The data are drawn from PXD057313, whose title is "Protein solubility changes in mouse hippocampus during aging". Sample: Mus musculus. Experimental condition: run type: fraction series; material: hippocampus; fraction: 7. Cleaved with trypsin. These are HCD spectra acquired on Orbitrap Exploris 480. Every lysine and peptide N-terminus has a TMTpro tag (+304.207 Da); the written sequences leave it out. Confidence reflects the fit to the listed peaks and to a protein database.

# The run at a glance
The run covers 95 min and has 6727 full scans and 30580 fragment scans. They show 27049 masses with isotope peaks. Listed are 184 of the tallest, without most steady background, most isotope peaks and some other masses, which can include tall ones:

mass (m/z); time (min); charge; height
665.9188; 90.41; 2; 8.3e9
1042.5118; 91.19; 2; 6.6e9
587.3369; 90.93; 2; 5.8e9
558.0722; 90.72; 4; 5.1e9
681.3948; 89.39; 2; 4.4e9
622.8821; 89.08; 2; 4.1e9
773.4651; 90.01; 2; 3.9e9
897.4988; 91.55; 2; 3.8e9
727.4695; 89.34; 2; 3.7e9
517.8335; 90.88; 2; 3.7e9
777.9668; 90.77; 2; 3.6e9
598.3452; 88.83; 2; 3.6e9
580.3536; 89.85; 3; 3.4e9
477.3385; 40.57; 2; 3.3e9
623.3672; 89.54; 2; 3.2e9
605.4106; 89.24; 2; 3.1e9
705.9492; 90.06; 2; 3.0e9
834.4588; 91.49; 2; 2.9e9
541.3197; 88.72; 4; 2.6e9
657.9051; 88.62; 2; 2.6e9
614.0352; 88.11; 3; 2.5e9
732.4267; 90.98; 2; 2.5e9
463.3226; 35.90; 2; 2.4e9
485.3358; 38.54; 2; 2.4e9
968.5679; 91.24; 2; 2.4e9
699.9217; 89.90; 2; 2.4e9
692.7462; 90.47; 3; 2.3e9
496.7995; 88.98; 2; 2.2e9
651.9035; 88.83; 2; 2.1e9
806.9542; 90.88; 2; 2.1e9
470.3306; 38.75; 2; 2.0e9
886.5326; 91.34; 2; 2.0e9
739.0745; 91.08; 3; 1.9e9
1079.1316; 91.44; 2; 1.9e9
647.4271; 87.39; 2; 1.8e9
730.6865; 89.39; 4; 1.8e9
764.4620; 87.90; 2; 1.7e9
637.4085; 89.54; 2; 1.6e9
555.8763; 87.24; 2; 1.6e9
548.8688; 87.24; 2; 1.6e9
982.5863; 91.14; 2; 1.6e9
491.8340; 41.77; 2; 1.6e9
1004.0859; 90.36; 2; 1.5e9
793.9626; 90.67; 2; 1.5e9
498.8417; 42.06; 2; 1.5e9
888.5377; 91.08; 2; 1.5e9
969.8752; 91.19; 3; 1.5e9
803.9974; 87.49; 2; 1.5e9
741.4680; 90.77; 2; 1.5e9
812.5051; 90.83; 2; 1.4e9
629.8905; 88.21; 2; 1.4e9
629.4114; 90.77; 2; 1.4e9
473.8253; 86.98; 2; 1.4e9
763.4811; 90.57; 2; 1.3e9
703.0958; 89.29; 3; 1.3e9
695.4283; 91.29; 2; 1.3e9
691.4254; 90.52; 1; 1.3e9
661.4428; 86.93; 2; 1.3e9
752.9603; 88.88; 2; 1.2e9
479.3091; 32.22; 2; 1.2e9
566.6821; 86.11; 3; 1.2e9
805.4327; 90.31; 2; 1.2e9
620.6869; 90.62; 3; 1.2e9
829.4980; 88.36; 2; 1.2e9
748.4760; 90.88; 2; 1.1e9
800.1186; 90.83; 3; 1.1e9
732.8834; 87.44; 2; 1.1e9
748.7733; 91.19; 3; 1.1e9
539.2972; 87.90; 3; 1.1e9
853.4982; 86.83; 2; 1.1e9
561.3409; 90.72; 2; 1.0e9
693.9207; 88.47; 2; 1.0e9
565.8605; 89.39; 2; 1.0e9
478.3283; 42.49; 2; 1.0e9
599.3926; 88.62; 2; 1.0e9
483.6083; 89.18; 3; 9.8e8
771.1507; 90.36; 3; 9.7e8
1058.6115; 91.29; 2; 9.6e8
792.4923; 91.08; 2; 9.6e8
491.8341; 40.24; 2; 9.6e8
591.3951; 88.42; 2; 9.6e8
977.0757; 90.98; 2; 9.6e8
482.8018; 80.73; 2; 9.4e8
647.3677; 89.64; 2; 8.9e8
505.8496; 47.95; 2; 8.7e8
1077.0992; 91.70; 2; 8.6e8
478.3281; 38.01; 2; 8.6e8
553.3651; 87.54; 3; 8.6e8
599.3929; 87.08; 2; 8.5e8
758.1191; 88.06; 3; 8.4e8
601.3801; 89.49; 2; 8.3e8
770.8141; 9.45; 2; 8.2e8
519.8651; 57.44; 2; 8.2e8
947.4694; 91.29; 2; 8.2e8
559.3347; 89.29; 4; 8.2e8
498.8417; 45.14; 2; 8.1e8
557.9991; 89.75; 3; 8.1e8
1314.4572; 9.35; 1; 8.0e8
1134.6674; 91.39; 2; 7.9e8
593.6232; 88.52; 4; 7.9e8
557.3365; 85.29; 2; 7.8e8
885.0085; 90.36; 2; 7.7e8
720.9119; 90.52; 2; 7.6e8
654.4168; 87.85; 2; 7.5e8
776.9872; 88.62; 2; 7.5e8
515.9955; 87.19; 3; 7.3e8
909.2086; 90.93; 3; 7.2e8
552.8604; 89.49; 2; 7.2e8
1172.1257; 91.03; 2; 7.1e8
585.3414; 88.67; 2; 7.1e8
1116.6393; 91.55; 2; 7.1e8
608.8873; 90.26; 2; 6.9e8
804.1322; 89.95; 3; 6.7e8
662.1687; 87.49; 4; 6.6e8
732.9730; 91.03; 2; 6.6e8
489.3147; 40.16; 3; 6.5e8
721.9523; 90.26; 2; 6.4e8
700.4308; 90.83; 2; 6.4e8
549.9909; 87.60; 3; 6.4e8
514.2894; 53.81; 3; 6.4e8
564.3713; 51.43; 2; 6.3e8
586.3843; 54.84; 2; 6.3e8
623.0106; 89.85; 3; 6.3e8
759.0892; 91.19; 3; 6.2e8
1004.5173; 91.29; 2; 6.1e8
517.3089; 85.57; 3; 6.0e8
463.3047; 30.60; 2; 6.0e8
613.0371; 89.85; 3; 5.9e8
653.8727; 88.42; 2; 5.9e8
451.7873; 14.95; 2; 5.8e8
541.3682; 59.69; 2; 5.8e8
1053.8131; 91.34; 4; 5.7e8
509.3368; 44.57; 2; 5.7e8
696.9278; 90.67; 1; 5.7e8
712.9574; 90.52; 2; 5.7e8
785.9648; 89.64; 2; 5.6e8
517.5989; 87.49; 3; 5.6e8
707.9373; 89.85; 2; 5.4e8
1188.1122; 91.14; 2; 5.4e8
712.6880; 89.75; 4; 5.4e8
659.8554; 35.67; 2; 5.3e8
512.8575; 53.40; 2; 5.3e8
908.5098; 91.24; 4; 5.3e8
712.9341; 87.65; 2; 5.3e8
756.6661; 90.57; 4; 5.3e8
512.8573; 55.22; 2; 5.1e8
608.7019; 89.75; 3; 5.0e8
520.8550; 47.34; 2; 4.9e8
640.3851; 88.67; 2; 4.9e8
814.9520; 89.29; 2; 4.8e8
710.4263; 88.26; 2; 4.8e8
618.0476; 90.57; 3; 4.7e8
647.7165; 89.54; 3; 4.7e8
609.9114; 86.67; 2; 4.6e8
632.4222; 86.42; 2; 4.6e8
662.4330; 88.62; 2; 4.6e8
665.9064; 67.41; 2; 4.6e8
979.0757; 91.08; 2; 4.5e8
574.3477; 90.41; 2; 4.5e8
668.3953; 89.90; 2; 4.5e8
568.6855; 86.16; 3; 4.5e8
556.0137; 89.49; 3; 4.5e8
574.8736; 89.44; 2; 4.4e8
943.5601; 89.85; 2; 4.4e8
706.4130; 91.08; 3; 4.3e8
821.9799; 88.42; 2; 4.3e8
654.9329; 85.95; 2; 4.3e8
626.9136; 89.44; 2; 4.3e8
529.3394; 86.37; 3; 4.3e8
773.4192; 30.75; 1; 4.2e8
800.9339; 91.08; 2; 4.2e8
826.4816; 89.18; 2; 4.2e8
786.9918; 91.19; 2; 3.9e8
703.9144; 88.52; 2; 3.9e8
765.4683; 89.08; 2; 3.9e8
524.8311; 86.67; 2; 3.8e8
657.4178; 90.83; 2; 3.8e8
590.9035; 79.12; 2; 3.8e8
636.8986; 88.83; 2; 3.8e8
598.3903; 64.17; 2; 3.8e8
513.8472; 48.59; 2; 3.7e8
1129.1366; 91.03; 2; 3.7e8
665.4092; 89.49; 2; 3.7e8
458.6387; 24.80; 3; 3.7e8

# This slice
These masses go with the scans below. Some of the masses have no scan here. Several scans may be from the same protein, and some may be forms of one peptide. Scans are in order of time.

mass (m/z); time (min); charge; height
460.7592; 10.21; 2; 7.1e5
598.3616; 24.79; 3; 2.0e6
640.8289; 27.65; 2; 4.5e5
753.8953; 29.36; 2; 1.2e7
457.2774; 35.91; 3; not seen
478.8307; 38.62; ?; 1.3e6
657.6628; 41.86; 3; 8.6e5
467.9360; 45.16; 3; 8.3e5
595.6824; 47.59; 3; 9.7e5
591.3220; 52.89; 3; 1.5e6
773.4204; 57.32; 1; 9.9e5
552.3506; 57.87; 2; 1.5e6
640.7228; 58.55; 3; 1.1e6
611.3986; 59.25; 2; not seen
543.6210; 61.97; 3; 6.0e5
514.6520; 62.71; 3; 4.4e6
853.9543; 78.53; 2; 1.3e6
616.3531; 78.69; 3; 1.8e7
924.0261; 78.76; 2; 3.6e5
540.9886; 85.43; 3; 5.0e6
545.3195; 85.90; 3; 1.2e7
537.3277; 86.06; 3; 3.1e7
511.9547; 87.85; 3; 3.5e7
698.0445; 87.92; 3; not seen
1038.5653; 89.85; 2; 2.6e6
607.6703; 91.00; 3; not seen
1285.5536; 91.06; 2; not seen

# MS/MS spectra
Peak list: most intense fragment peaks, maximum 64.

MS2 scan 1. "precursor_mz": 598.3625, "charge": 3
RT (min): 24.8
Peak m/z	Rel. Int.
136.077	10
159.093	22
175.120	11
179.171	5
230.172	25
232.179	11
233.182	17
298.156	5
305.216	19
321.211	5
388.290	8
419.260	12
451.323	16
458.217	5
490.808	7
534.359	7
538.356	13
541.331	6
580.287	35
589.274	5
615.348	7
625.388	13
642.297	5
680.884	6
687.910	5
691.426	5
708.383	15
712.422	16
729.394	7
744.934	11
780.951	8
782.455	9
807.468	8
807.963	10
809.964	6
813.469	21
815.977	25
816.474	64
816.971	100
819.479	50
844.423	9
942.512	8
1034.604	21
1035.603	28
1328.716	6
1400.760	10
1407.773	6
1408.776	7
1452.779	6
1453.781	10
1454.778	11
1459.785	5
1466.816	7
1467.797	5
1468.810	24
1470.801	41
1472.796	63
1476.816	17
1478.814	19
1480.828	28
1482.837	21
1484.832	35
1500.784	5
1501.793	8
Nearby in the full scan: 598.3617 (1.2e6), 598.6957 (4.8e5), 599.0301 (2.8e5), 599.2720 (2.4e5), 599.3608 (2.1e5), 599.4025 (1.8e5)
Interpreted peaks:
305.216 tag ion
419.260 b1
451.323 y1
490.808 b3 2+
538.356 y2
541.331 b4 2+
625.388 y3
687.910 y7 2+
712.422 y4
813.469 y5
942.512 y6
Match: NKETSSSK (90%)
From: Brain enriched myelin associated protein 1 (Bcas1, F7BNZ5)

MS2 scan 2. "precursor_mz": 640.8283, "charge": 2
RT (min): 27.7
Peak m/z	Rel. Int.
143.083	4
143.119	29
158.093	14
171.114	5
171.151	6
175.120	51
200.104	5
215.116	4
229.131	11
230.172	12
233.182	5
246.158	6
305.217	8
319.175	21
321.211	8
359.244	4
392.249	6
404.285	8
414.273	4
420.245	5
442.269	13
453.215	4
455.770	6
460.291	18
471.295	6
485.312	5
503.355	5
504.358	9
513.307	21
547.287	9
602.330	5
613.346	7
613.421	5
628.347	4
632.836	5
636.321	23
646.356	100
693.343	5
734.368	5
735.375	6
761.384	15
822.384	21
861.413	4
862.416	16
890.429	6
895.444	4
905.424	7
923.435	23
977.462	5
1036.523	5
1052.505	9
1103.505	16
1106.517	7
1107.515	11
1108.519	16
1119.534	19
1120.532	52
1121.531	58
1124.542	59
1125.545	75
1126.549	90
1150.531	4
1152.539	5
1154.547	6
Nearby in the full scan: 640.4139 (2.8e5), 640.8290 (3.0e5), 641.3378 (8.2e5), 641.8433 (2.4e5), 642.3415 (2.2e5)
Interpreted peaks:
158.093 y1-NH3
175.120 y1
215.116 y2-NH3
305.217 tag ion
319.175 y3
392.249 a1
420.245 b1
547.287 y5
734.368 b4
861.413 y8
Match: DAQDLDSGR (90%)
From: RUN and FYVE domain-containing protein 1 (Rufy1, Q8BIJ7)

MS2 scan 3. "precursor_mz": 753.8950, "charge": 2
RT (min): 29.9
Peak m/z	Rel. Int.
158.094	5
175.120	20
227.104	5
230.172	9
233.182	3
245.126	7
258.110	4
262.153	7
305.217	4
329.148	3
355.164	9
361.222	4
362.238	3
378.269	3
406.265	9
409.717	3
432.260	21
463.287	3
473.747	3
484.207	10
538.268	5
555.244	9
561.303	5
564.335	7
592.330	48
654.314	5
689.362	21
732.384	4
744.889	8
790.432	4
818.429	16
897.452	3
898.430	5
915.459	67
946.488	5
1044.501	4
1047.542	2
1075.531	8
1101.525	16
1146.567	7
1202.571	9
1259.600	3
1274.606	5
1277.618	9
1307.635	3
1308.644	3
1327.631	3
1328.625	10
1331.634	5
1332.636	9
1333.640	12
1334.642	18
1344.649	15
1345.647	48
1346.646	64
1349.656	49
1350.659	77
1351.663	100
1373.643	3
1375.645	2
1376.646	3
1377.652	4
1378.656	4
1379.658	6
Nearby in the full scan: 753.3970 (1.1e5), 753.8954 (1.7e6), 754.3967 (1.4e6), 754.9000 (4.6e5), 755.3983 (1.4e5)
Interpreted peaks:
158.094 y1-NH3
175.120 y1
245.126 y2-NH3
262.153 y2
305.217 tag ion
329.148 int QEA
355.164 int PEQ
361.222 y3
378.269 a1
406.265 b1
432.260 y4
463.287 b2
484.207 int EPEQ
555.244 int PEQEA
561.303 y5
564.335 a3
592.330 b3
654.314 int PEQEAV
689.362 y6
744.889 p-H2O 2+
790.432 a5
818.429 b5
897.452 y8-H2O
898.430 y8-NH3
915.459 y8
946.488 b6
1044.501 y9
1047.542 a7
1075.531 b7
1101.525 y10
1146.567 b8
Match: TGEPEQEAVSR (99%)
From: Drebrin-like protein (Dbnl, Q62418)

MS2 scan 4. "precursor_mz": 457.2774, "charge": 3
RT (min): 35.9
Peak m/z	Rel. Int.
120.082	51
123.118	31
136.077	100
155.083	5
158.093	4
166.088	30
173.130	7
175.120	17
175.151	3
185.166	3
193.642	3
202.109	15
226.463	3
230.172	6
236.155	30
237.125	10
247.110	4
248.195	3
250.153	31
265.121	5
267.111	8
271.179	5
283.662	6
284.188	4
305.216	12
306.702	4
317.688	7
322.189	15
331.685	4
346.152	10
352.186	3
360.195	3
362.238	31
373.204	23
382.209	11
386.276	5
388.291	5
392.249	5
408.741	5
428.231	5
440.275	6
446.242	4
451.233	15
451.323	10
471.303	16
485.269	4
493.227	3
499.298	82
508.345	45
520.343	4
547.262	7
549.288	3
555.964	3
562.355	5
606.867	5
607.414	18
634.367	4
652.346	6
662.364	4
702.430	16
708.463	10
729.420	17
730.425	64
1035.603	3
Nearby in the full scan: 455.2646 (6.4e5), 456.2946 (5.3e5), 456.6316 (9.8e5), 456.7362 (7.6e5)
Interpreted peaks:
136.077 imm(Y)
237.125 int YT-CO
247.110 int YT-H2O
250.153 b2 2+
265.121 int YT
305.216 tag ion
331.685 b3 2+
362.238 b1
373.204 b4-H2O 2+
382.209 b4 2+
451.323 y1
471.303 a2
499.298 b2
508.345 y2
607.414 y3
634.367 a3
662.364 b3
708.463 y4
Match: GHYTVGK (98%)
From: Tubulin alpha-8 chain (Tuba8, Q9JJZ2)

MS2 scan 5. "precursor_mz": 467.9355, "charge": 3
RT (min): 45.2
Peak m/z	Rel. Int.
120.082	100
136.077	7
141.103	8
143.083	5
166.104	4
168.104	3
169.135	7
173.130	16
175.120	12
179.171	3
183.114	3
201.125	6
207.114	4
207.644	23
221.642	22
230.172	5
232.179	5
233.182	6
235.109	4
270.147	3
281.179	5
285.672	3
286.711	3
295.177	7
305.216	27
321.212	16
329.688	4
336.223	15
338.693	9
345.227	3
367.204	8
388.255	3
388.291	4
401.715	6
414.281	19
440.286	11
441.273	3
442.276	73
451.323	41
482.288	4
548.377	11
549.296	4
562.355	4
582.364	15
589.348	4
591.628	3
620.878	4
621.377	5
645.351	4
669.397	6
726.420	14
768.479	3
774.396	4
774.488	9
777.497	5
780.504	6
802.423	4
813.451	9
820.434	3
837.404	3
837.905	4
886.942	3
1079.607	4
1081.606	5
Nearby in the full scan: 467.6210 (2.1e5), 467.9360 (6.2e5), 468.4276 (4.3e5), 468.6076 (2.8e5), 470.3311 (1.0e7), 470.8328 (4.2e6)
Interpreted peaks:
120.082 imm(F)
207.114 int FS-CO
221.642 b1 2+
235.109 int FS
295.177 b2 2+
305.216 tag ion
329.688 b3-H2O 2+
338.693 b3 2+
367.204 b4 2+
401.715 b5-H2O 2+
414.281 a1
442.276 b1
451.323 y1
582.364 y2
589.348 b2
669.397 y3
726.420 y4
802.423 b5-H2O
813.451 y5
820.434 b5
Match: HFSGSMK (99%)
From: Nesprin-1 (Syne1, Q6ZWR6)

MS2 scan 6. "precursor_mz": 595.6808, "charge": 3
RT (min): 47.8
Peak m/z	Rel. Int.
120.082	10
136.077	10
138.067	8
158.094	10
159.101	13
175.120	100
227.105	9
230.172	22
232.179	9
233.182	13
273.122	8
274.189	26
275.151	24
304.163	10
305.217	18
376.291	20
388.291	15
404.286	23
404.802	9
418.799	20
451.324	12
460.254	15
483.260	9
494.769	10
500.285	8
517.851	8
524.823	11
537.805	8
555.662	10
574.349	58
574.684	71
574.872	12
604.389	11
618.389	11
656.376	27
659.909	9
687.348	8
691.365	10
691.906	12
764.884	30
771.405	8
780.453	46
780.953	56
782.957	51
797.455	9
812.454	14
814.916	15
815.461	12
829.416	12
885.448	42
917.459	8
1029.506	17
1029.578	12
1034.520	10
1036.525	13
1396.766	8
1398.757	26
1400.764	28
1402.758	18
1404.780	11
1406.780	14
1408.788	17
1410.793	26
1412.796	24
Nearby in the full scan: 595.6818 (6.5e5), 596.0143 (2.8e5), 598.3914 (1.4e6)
Interpreted peaks:
158.094 y1-NH3
175.120 y1
273.122 y2-NH3
305.217 tag ion
376.291 a1
404.286 b1
418.799 b2 2+
517.851 b4 2+
574.349 p-CH4SO 3+
574.684 p-CH4SO 3+ isotope
574.872 b5 2+
618.389 b6 2+
687.348 y6-CH4SO
691.906 b7 2+
797.455 b9-NH3 2+
885.448 y8-CH4SO
Match: VKPTNSM[Oxidation]IDR (99%)
From: Neural cell adhesion molecule L1 (L1cam, P11627)

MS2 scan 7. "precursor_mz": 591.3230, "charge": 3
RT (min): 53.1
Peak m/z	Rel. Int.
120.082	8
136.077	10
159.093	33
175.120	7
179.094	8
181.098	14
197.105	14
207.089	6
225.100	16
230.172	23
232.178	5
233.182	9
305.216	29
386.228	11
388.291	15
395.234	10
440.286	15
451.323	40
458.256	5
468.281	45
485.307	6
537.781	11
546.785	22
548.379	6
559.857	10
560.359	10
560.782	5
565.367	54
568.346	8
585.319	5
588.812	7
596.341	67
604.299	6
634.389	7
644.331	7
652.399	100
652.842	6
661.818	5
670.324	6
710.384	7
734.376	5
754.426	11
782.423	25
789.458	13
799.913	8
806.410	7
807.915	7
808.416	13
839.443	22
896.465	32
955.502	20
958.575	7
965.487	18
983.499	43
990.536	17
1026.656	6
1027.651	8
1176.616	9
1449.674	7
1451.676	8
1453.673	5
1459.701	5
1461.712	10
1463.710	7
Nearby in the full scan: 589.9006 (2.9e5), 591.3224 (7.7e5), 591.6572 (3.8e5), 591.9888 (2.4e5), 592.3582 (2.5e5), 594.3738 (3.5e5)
Interpreted peaks:
136.077 imm(Y)
159.093 imm(W)
197.105 int SH-CO
207.089 int SH-H2O
225.100 int SH
305.216 tag ion
386.228 y4-H2O 2+
395.234 y4 2+
440.286 a1
451.323 y1
458.256 y6-H2O 2+
468.281 b1
560.782 b7 2+
565.367 y2
568.346 a2
585.319 p-H2O 3+
588.812 y8 2+
596.341 b2
604.299 b8 2+
634.389 y3-H2O
644.331 y9-NH3 2+
652.399 y3
652.842 y9 2+
754.426 a3
782.423 b3
789.458 y4
839.443 b4
896.465 b5
955.502 a6
965.487 b6-H2O
983.499 b6
990.536 y7
1176.616 y8
Match: YQWGGSHSNK (99%)
From: Aftiphilin (Aftph, Q80WT5)

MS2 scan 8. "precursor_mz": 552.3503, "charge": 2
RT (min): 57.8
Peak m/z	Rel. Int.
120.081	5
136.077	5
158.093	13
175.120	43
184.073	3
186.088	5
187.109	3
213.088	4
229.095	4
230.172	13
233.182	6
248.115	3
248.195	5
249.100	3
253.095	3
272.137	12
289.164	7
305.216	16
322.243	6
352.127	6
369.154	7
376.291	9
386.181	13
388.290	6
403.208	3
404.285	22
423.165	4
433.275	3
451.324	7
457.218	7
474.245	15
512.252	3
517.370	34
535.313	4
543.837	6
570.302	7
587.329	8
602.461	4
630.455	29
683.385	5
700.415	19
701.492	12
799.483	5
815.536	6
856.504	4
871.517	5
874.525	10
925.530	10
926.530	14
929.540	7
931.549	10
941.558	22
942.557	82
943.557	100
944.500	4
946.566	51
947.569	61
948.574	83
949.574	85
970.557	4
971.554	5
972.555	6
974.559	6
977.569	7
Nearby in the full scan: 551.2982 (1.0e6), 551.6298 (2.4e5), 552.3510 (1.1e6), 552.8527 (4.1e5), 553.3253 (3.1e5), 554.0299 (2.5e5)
Interpreted peaks:
158.093 y1-NH3
175.120 y1
272.137 y2-NH3
289.164 y2
305.216 tag ion
376.291 a1
386.181 y3-NH3
403.208 y3
404.285 b1
457.218 y4-NH3
474.245 y4
517.370 b2
543.837 p-NH3 2+
570.302 y5-NH3
587.329 y5
602.461 a3
630.455 b3
683.385 y6-NH3
700.415 y6
701.492 b4
815.536 b5
Match: VLLANNR (99%)
From: Low-density lipoprotein receptor-related protein 1B (Lrp1b, Q9JI18)

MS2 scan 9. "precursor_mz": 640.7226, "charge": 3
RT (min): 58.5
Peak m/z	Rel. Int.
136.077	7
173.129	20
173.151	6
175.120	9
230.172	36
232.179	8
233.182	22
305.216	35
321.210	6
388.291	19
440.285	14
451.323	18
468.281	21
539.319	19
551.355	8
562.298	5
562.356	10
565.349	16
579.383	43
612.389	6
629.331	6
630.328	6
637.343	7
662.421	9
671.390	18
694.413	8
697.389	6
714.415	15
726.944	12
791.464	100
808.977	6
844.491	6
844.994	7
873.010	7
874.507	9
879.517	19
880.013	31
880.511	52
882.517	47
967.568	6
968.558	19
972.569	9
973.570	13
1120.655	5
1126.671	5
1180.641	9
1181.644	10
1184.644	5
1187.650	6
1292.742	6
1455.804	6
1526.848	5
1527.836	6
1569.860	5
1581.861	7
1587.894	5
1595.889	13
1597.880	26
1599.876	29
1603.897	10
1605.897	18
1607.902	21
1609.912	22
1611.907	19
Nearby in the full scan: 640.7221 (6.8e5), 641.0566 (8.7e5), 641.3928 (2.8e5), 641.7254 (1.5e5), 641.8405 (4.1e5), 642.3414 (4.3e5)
Interpreted peaks:
136.077 imm(Y)
305.216 tag ion
440.285 a1
451.323 y1
468.281 b1
539.319 b2
562.356 y2-NH3
565.349 b5 2+
579.383 y2
612.389 y5 2+
662.421 int ATGK
671.390 b7 2+
694.413 y3
697.389 b4
726.944 y8 2+
791.464 y4
Match: YATGKPDQK (99%)
From: StAR-related lipid transfer protein 13 (Stard13, Q923Q2)

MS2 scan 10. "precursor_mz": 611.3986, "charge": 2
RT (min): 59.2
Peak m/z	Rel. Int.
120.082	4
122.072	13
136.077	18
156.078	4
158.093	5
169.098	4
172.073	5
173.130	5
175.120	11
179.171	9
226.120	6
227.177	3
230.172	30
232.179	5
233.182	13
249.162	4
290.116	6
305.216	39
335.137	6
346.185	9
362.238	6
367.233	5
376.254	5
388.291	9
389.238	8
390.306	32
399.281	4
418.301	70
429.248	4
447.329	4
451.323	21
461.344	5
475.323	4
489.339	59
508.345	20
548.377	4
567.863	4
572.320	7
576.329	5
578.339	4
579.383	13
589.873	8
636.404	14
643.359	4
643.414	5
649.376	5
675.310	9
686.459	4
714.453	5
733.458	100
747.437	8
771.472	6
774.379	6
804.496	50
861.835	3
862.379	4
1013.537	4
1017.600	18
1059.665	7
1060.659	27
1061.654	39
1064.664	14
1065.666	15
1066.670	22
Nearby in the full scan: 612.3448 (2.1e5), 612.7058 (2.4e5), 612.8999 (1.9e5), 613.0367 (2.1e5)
Interpreted peaks:
169.098 int AP
226.120 int APG
305.216 tag ion
367.233 y5 2+
390.306 a1
418.301 b1
451.323 y1
461.344 a2
489.339 b2
508.345 y2
579.383 y3
636.404 y4
643.414 b4
686.459 a5
714.453 b5
733.458 y5
771.472 b6
804.496 y6
Match: IAPGAGK (99%)
From: Inositol polyphosphate-5-phosphatase A (Inpp5a, Q7TNC9)

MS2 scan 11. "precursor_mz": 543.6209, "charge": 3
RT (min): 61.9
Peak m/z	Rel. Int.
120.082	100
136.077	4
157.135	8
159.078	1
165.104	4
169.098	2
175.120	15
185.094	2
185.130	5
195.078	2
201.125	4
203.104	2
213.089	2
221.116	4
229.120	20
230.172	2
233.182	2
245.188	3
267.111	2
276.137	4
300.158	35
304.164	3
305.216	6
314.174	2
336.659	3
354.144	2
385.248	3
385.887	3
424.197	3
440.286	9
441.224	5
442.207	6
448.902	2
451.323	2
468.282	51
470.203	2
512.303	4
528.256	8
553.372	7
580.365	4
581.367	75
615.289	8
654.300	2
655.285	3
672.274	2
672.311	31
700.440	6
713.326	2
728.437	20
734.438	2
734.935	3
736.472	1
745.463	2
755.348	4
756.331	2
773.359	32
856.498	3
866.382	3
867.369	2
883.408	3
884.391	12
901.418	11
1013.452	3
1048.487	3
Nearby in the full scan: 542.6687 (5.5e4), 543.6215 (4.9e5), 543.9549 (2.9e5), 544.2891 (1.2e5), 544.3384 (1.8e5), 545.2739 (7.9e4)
Interpreted peaks:
120.082 imm(F)
136.077 imm(Y)
159.078 int TG
175.120 y1
221.116 y3 2+
267.111 int HE
276.137 int FQ
304.164 y2
305.216 tag ion
336.659 y6 2+
354.144 int SHE
424.197 y3-NH3
440.286 a1
441.224 y3
442.207 y8-H2O 2+
468.282 b1
528.256 y4
553.372 a2
581.367 b2
615.289 y5
654.300 y6-H2O
655.285 y6-NH3
672.311 y6
700.440 a3
728.437 b3
755.348 y7-H2O
756.331 y7-NH3
773.359 y7
856.498 b4
883.408 y8-H2O
884.391 y8-NH3
901.418 y8
1048.487 y9
Match: YLFQTGSSHER (99%)
From: Nesprin-1 (Syne1, Q6ZWR6)

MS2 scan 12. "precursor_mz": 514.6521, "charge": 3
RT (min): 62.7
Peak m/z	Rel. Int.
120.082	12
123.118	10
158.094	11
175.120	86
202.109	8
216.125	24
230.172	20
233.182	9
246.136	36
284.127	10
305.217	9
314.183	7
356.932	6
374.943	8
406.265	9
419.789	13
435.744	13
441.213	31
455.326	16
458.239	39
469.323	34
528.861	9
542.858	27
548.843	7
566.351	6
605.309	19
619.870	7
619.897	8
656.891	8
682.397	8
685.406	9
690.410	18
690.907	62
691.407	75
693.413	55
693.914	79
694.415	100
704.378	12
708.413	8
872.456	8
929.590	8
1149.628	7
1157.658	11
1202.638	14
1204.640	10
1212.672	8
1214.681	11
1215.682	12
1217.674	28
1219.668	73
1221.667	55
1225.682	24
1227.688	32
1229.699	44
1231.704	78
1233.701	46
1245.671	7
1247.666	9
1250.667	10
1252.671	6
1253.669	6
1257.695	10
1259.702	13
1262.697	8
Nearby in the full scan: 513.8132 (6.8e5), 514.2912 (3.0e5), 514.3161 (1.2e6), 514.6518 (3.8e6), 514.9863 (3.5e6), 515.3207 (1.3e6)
Interpreted peaks:
120.082 imm(F)
158.094 y1-NH3
175.120 y1
284.127 int PGE
305.217 tag ion
406.265 b1
419.789 b2 2+
441.213 y4-NH3
458.239 y4
469.323 b3 2+
542.858 b4 2+
605.309 y5
619.897 b6 2+
704.378 y6
Match: TKVFPGER (99%)
From: Synaptic vesicle glycoprotein 2A (Sv2a, Q9JIS5)

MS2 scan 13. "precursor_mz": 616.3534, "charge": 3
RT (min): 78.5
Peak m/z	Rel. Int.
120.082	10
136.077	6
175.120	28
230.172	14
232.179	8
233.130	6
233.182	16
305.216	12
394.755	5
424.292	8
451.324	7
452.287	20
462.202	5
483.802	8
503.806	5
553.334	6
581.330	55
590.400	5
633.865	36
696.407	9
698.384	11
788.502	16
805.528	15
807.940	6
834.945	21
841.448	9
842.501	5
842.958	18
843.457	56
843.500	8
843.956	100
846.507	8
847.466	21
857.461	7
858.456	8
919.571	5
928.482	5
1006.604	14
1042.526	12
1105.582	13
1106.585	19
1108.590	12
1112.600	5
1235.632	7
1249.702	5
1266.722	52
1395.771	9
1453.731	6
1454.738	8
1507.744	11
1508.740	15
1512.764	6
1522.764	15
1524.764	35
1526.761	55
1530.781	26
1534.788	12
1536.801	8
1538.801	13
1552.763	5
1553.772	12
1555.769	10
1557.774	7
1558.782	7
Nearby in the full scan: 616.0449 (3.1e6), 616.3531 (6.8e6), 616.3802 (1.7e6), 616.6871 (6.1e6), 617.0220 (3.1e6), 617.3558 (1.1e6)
Interpreted peaks:
120.082 imm(F)
136.077 imm(Y)
175.120 y1
305.216 tag ion
394.755 y4-NH3 2+
424.292 a1
452.287 b1
462.202 int PYSN
503.806 y6 2+
553.334 a2
581.330 b2
590.400 y2-NH3
633.865 y8 2+
698.384 y9 2+
788.502 y4-NH3
805.528 y4
841.448 b4
919.571 y5
928.482 b5
1006.604 y6
1042.526 b6
1249.702 y8-NH3
1266.722 y8
1395.771 y9
Match: FEPYSNPTKR (99%)
From: Heterogeneous nuclear ribonucleoprotein M (Hnrnpm, Q9D0E1)

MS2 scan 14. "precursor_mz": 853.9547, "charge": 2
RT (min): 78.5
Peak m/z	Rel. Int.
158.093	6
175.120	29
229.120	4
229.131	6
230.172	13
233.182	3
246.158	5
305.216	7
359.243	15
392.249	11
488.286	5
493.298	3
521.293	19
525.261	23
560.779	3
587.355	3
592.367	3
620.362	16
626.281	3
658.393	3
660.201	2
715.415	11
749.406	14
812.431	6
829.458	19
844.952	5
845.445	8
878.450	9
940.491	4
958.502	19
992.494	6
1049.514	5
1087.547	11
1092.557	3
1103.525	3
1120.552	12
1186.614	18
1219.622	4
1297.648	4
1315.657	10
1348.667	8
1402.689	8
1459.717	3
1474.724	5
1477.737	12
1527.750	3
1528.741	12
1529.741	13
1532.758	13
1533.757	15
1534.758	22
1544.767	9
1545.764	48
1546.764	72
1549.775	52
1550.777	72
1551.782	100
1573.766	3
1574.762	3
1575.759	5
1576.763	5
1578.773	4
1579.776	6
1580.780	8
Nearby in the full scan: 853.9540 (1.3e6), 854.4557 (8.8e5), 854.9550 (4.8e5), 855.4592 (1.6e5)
Interpreted peaks:
158.093 y1-NH3
175.120 y1
229.131 y2-NH3
246.158 y2
305.216 tag ion
359.243 y3
392.249 b1
488.286 y4
493.298 a2
521.293 b2
587.355 y5
592.367 a3
620.362 b3
658.393 y6
715.415 y7
749.406 b4
812.431 y8-NH3
829.458 y8
844.952 p-H2O 2+
845.445 p-NH3 2+
878.450 b5
940.491 y9-H2O
958.502 y9
992.494 b6
1049.514 b7
1087.547 y10
1092.557 a8
1103.525 b8-NH3
1120.552 b8
1186.614 y11
1219.622 b9
1297.648 y12-H2O
1315.657 y12
1348.667 b10
Match: SEVEENGAVEIAR (99%)
From: cAMP-dependent protein kinase type II-beta regulatory subunit (Prkar2b, P31324)

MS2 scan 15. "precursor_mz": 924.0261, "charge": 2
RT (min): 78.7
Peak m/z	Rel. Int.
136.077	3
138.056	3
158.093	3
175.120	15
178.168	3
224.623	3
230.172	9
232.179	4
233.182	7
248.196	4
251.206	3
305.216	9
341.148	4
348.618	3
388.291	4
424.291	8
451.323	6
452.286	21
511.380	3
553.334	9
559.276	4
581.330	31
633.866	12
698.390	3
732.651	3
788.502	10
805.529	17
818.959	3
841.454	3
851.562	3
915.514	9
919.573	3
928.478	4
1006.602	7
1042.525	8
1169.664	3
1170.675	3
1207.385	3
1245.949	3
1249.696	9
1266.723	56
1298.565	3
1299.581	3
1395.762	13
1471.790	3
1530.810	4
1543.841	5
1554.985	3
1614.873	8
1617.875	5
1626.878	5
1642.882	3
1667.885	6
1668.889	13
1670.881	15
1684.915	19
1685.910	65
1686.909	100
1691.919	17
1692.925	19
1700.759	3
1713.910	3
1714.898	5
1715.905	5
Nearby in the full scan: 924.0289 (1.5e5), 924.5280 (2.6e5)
The same neutral mass as scan 13, in a different charge state and at about the same time. Shared peaks include scan 13's y1, y4, y5, y6, y8, y8 2+, y9 and y9 2+.
Interpreted peaks:
136.077 imm(Y)
158.093 y1-NH3
175.120 y1
305.216 tag ion
424.291 a1
452.286 b1
553.334 a2
581.330 b2
633.866 y8 2+
698.390 y9 2+
788.502 y4-NH3
805.529 y4
841.454 b4
915.514 p-NH3 2+
919.573 y5
928.478 b5
1006.602 y6
1042.525 b6
1169.664 y7
1170.675 y7 isotope
1249.696 y8-NH3
1266.723 y8
1395.762 y9
Match: FEPYSNPTKR (99%)
From: Heterogeneous nuclear ribonucleoprotein M (Hnrnpm, Q9D0E1)

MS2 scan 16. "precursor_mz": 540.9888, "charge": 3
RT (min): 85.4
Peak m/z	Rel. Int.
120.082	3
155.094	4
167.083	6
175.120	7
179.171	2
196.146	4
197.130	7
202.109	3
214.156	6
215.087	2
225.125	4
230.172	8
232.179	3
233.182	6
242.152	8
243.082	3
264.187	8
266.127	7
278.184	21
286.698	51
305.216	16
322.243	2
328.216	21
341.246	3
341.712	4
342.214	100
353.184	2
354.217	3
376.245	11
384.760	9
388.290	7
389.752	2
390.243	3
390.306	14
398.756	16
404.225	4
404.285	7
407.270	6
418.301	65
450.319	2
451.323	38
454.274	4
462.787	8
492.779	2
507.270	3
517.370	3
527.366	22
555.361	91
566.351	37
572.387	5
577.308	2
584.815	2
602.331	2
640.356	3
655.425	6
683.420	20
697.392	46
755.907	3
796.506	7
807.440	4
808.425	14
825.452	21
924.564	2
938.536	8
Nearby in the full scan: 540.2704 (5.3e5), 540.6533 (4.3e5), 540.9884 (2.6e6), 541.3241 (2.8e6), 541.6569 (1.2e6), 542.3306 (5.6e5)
Interpreted peaks:
214.156 int QL-CO
242.152 int QL
266.127 int HQ
278.184 b2 2+
305.216 tag ion
342.214 b3 2+
389.752 b4-H2O 2+
390.243 b4-NH3 2+
390.306 a1
398.756 b4 2+
404.225 y4-H2O 2+
418.301 b1
451.323 y1
454.274 b5-NH3 2+
462.787 b5 2+
507.270 int HQLQ
527.366 a2
555.361 b2
566.351 y2
577.308 b7-NH3 2+
602.331 y7 2+
655.425 a3
683.420 b3
697.392 y3
796.506 b4
807.440 y4-H2O
808.425 y4-NH3
825.452 y4
924.564 b5
938.536 y5
Match: LHQLQMDK (99%)
From: Nesprin-1 (Syne1, Q6ZWR6)

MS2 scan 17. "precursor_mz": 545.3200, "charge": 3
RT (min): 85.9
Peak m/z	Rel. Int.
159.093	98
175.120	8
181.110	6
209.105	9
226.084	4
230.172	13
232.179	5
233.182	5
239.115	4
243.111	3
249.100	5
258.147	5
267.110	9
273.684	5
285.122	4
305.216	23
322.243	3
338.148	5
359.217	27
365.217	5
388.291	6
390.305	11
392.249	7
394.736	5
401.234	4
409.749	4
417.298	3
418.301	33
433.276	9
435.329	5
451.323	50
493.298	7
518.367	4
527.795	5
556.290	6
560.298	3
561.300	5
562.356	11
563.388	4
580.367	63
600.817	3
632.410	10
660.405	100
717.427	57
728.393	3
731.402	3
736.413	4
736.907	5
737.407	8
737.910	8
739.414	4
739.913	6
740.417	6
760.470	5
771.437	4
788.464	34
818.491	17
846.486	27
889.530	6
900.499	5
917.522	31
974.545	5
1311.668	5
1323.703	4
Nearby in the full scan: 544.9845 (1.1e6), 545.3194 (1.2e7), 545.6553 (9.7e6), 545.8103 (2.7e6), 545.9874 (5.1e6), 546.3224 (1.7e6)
Interpreted peaks:
159.093 imm(W)
181.110 int AH-CO
209.105 int AH
239.115 int HE-CO
243.111 int QN
249.100 int HE-H2O
267.110 int HE
305.216 tag ion
338.148 int AHE
359.217 y3 2+
390.305 a1
394.736 y4 2+
418.301 b1
451.323 y1
518.367 a2
527.795 b6 2+
562.356 y2-H2O
580.367 y2
632.410 a3
660.405 b3
717.427 y3
771.437 y4-NH3
788.464 y4
818.491 a4
846.486 b4
889.530 a5
900.499 b5-NH3
917.522 b5
974.545 y5
Match: LQNWAHEK (99%)
From: Vacuolar protein sorting-associated protein 11 homolog (Vps11, Q91W86)

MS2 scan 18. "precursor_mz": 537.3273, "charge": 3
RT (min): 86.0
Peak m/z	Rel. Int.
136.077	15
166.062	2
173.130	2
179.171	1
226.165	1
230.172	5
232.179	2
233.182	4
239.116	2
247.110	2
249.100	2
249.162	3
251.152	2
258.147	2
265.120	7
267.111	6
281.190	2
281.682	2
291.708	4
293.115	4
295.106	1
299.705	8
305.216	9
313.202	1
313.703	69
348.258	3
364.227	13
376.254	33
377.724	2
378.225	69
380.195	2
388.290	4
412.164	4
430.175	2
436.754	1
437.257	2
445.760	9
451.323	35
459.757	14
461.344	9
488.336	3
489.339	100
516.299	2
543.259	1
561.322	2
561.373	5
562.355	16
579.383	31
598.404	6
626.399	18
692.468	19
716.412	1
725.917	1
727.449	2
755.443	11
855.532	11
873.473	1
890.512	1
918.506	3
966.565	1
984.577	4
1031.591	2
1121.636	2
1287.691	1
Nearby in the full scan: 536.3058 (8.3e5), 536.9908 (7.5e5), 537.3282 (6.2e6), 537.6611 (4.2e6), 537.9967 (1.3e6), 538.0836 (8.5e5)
Interpreted peaks:
136.077 imm(Y)
226.165 y1 2+
239.116 int HE-CO
249.100 int HE-H2O
251.152 int IH
265.120 int EY-CO
267.111 int HE
281.682 y2-NH3 2+
293.115 int EY
305.216 tag ion
313.703 b3 2+
348.258 a1
376.254 b1
378.225 b4 2+
380.195 int IHE
412.164 int HEY-H2O
430.175 int HEY
451.323 y1
459.757 b5 2+
461.344 a2
489.339 b2
516.299 b6 2+
543.259 int IHEY
561.322 y6 2+
561.373 y2-H2O
562.355 y2-NH3
579.383 y2
598.404 a3
626.399 b3
692.468 y3
727.449 a4
755.443 b4
855.532 y4
890.512 a5
918.506 b5
966.565 y5-H2O
984.577 y5
1031.591 b6
1121.636 y6
Match: AIHEYLQK (99%)
From: Nesprin-1 (Syne1, Q6ZWR6)

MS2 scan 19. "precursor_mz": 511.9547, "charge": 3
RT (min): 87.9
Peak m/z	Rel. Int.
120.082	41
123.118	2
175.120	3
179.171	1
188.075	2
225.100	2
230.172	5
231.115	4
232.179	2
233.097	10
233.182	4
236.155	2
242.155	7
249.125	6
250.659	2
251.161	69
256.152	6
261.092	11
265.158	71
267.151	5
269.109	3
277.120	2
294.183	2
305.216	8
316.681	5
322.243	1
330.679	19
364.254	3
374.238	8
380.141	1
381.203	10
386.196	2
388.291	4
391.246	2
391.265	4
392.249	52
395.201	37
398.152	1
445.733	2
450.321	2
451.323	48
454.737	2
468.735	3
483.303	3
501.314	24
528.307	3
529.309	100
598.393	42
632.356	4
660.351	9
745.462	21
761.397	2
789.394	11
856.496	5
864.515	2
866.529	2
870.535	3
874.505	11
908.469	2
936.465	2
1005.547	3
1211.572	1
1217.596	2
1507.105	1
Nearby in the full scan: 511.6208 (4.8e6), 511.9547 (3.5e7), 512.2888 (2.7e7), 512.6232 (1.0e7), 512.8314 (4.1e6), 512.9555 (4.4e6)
Interpreted peaks:
120.082 imm(F)
233.097 int ME-CO
249.125 int EF-CO
256.152 b2-H2O 2+
261.092 int ME
265.158 b2 2+
269.109 int HM
277.120 int EF
305.216 tag ion
330.679 b3 2+
364.254 a1
380.141 int HME-H2O
386.196 b4-H2O 2+
392.249 b1
395.201 b4 2+
398.152 int HME
451.323 y1
468.735 b5 2+
501.314 a2
529.309 b2
598.393 y2
632.356 a3
660.351 b3
745.462 y3
761.397 a4
789.394 b4
856.496 y4-H2O
874.505 y4
908.469 a5
936.465 b5
1005.547 y5
Match: SHMEFFK (99%)
From: Nesprin-1 (Syne1, Q6ZWR6)

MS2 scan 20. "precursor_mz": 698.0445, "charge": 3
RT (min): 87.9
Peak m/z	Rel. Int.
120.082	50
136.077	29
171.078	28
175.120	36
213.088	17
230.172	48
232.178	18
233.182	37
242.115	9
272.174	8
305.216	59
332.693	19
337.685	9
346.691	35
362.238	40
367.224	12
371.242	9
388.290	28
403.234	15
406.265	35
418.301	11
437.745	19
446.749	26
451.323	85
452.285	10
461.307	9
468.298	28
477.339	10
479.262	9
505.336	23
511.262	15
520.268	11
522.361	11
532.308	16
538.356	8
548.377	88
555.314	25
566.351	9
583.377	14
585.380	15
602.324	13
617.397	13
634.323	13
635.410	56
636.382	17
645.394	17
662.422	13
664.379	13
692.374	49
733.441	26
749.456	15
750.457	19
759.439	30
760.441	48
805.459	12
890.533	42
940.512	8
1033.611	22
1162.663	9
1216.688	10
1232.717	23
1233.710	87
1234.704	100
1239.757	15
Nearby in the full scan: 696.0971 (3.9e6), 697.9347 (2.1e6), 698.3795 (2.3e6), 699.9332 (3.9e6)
Interpreted peaks:
136.077 imm(Y)
305.216 tag ion
337.685 b3-H2O 2+
346.691 b3 2+
403.234 b4 2+
437.745 b5-H2O 2+
446.749 b5 2+
451.323 y1
511.262 b6-H2O 2+
520.268 b6 2+
548.377 y2
555.314 b2
634.323 b8 2+
645.394 y3-NH3
662.422 y3
664.379 a3
692.374 b3
805.459 b4
940.512 y5
Match: YSHISM[Oxidation]LDYNPK (99%)
From: Noelin (Olfm1, O88998)

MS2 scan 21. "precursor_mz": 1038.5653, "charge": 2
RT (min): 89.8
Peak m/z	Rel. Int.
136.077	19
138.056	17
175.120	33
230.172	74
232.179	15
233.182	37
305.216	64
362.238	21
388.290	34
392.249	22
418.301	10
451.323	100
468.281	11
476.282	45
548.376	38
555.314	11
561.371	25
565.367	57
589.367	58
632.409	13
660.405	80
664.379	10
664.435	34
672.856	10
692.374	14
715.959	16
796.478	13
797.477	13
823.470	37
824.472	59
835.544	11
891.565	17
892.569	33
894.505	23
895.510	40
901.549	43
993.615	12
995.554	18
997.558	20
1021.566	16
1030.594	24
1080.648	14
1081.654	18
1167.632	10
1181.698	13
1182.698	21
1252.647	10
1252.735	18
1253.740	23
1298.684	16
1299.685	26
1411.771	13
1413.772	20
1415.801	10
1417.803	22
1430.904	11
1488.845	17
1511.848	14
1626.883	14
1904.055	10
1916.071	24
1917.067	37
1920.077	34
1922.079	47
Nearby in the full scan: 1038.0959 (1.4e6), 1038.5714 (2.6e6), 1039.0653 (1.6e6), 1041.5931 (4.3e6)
Compared with scan 20, this peptide measures about 16.00 Da lighter. Shared peaks include scan 20's b2, b3, y1 and y2.
Interpreted peaks:
136.077 imm(Y)
305.216 tag ion
451.323 y1
468.281 b1
548.376 y2
555.314 b2
664.379 a3
692.374 b3
Match: YSHISMLDYNPK (90%)
From: Noelin (Olfm1, O88998)

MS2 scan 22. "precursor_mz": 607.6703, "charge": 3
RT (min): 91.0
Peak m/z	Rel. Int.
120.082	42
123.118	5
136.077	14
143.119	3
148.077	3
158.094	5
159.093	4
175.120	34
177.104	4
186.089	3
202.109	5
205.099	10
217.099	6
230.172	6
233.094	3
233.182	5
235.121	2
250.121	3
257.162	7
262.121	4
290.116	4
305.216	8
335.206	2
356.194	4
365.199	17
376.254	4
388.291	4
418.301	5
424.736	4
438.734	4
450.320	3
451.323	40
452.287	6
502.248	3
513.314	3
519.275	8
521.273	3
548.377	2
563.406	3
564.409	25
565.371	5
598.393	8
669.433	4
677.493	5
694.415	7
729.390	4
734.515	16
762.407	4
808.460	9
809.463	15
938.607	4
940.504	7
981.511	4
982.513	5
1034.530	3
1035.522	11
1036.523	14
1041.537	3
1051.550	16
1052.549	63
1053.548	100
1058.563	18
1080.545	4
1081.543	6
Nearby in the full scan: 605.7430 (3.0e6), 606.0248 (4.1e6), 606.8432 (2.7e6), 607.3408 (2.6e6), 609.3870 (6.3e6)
Interpreted peaks:
120.082 imm(F)
257.162 b2 2+
305.216 tag ion
356.194 b4-H2O 2+
365.199 b4 2+
376.254 b1
438.734 b5 2+
451.323 y1
513.314 b2
598.393 y2
669.433 y3
729.390 b4
Match: AHTDFFEAFK (99%)
From: COP9 signalosome complex subunit 2 (Cops2, P61202)

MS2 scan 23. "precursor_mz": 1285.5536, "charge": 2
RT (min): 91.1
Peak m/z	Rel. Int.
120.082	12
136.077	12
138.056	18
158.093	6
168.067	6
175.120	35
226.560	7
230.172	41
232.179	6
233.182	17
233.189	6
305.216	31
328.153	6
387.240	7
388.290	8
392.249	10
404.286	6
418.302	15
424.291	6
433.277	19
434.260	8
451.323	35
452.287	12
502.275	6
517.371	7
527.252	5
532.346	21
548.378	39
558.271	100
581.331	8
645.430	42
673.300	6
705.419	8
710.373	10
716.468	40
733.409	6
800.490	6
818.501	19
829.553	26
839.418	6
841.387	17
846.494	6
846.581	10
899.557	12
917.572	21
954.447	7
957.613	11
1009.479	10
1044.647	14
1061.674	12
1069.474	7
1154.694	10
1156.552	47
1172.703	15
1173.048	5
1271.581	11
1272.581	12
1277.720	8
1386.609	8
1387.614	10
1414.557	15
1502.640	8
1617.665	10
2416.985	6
Interpreted peaks:
120.082 imm(F)
136.077 imm(Y)
158.093 y1-NH3
175.120 y1
305.216 tag ion
424.291 a1
452.287 b1
558.271 y4
581.331 b2
673.300 y5
710.373 b3
839.418 b4
841.387 y7
954.447 b5
1009.479 y9
1069.474 b6
1156.552 y10
1271.581 y11
1272.581 y11 isotope
1386.609 y12
1387.614 y12 isotope
1414.557 b9
Match: FEEEDDDDDFPAPADGYYR (99%)
From: Synaptic vesicle glycoprotein 2A (Sv2a, Q9JIS5)

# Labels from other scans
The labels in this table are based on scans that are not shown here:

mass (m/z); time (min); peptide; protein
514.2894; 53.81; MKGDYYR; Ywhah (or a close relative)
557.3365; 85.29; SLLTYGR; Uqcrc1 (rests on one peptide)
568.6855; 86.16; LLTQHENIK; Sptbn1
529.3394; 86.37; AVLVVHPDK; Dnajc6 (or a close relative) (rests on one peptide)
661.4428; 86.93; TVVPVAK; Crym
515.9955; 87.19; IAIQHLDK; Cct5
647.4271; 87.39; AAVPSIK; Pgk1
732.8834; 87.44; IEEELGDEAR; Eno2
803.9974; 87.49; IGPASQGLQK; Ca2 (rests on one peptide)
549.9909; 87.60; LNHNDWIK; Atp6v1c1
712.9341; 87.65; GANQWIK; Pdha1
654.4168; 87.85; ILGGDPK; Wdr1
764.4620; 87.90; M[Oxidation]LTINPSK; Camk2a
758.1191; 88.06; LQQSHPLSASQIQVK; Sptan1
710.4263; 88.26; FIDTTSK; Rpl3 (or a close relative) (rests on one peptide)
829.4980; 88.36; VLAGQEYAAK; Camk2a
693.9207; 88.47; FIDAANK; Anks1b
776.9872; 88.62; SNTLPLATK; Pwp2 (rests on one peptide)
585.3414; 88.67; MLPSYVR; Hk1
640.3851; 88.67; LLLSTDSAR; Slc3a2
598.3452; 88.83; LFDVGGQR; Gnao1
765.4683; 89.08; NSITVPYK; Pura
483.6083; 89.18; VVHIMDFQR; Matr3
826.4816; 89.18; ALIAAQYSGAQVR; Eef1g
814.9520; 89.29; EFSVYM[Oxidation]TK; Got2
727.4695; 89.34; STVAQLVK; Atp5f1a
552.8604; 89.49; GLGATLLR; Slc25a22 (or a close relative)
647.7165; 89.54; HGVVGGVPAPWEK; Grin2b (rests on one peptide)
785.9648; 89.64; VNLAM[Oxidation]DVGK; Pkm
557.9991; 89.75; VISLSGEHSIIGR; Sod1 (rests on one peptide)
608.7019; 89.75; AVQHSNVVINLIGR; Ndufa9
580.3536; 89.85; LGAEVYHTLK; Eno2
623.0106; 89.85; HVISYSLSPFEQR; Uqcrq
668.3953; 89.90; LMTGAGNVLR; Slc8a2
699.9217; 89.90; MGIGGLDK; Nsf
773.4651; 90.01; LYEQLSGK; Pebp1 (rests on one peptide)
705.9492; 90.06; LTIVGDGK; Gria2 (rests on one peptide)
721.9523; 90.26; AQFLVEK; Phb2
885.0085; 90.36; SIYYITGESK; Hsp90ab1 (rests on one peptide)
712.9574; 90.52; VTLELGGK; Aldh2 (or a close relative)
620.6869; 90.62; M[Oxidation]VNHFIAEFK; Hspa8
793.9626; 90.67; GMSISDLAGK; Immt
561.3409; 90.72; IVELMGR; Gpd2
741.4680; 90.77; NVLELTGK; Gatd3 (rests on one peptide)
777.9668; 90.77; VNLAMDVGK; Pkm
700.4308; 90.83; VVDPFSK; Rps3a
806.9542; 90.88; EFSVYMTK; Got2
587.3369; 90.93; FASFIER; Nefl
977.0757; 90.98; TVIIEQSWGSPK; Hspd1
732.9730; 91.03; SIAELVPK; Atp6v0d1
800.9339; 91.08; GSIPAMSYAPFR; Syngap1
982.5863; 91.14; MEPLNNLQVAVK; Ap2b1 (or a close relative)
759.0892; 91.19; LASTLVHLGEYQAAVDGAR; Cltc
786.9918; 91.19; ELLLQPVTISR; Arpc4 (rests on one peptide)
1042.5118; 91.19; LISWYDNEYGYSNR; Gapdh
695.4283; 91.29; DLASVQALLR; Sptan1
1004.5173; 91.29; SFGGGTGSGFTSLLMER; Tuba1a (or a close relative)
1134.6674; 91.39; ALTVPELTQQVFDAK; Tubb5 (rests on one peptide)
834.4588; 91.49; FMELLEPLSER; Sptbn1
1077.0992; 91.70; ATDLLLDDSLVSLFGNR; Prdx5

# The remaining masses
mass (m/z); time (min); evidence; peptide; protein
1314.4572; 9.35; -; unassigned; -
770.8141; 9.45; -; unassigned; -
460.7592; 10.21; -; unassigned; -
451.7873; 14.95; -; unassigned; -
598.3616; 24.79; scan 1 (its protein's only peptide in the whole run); NKETSSSK; Bcas1 (rests on one peptide)
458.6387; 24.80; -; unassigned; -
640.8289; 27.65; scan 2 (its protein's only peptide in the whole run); DAQDLDSGR; Rufy1 (rests on one peptide)
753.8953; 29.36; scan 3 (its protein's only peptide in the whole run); TGEPEQEAVSR; Dbnl (rests on one peptide)
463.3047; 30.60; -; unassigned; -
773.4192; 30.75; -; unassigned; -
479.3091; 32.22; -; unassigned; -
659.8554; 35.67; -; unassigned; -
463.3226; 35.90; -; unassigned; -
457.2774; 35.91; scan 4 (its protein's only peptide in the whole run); GHYTVGK; Tuba8 (rests on one peptide)
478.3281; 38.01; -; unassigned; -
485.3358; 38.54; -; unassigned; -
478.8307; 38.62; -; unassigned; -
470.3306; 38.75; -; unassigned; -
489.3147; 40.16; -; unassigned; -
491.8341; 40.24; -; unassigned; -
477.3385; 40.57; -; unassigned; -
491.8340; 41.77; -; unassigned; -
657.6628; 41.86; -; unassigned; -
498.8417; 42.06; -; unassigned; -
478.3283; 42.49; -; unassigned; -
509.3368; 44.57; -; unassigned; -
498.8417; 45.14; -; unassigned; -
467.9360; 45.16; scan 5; HFSGSMK; Syne1
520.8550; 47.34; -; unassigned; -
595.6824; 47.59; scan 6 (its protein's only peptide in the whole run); VKPTNSM[Oxidation]IDR; L1cam (rests on one peptide)
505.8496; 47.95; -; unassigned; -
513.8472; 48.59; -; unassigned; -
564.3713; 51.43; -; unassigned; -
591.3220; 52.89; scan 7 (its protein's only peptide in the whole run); YQWGGSHSNK; Aftph (rests on one peptide)
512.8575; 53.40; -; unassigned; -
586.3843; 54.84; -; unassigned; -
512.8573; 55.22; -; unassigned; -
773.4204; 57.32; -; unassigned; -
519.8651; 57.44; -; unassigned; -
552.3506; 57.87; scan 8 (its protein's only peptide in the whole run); VLLANNR; Lrp1b (rests on one peptide)
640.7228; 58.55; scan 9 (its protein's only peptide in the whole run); YATGKPDQK; Stard13 (rests on one peptide)
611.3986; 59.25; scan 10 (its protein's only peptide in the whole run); IAPGAGK; Inpp5a (rests on one peptide)
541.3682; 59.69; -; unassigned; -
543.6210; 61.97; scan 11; YLFQTGSSHER; Syne1
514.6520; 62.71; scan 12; TKVFPGER; Sv2a
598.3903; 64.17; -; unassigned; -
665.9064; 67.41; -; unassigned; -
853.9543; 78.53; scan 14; SEVEENGAVEIAR; Prkar2b
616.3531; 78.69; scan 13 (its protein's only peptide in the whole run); FEPYSNPTKR; Hnrnpm (rests on one peptide)
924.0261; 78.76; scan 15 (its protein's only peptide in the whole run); FEPYSNPTKR; Hnrnpm (rests on one peptide)
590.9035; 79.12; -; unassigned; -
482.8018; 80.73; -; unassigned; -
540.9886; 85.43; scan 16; LHQLQMDK; Syne1
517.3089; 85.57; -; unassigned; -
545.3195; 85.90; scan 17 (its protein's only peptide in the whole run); LQNWAHEK; Vps11 (rests on one peptide)
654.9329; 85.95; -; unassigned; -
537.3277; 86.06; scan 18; AIHEYLQK; Syne1
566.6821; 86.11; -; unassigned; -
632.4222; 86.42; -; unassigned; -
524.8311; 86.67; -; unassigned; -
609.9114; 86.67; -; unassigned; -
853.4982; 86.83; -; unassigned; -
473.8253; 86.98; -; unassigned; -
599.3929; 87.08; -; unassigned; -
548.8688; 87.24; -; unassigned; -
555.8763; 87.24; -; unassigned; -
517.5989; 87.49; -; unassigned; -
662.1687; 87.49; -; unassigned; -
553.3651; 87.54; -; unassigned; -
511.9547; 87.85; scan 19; SHMEFFK; Syne1
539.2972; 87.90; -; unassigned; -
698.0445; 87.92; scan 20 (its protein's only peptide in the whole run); YSHISM[Oxidation]LDYNPK; Olfm1 (rests on one peptide)
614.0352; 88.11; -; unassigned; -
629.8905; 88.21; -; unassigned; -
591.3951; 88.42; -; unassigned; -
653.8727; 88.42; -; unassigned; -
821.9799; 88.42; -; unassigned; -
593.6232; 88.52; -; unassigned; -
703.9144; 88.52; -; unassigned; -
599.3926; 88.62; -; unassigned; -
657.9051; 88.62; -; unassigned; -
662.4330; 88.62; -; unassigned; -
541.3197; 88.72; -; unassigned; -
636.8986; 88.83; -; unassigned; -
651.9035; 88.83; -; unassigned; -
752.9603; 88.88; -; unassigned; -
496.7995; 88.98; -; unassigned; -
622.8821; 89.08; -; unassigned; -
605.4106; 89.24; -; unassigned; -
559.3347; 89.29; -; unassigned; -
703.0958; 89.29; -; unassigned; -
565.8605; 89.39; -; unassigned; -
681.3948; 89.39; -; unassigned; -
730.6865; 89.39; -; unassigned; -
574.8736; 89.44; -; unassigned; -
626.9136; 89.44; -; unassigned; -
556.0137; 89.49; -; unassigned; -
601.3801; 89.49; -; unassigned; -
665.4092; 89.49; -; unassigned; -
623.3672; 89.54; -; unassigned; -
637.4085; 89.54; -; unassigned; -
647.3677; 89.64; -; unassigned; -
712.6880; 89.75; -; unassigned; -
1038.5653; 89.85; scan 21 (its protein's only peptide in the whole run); YSHISMLDYNPK; Olfm1 (rests on one peptide)
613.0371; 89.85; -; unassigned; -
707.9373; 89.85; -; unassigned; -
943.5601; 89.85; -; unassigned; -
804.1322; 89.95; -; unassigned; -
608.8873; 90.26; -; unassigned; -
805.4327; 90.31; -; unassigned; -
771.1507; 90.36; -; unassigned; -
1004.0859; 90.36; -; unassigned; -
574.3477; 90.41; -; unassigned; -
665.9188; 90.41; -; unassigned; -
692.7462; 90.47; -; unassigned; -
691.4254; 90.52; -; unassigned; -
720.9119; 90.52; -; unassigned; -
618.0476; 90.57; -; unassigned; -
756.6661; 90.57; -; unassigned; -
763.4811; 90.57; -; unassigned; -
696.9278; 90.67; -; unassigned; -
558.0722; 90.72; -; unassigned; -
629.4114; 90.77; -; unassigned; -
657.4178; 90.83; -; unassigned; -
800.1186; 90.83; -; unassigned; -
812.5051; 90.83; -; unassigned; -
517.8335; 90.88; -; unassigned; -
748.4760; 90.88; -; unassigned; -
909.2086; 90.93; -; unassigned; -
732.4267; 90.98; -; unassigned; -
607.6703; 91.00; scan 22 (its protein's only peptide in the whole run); AHTDFFEAFK; Cops2 (rests on one peptide)
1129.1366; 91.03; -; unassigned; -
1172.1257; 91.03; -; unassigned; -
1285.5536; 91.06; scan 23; FEEEDDDDDFPAPADGYYR; Sv2a
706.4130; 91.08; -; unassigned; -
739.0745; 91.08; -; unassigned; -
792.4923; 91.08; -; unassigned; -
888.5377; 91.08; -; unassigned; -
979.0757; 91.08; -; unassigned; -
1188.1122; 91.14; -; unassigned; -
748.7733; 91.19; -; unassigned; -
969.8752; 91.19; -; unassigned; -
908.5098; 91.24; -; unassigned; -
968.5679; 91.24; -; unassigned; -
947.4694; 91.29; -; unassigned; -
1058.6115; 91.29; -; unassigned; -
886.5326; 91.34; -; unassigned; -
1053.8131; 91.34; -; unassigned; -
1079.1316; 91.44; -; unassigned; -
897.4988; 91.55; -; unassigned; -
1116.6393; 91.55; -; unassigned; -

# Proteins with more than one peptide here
- Scans 5, 11, 16, 18 and 19: 5 peptides of Nesprin-1 (Syne1, Q6ZWR6). These scans cover residues 1353-1363, 2408-2414, 5032-5038, 6905-6912 and 6948-6955 of its 8799 residues.
- Scans 12 and 23: 2 peptides of Synaptic vesicle glycoprotein 2A (Sv2a, Q9JIS5). These scans cover residues 49-67 and 484-491 of its 742 residues.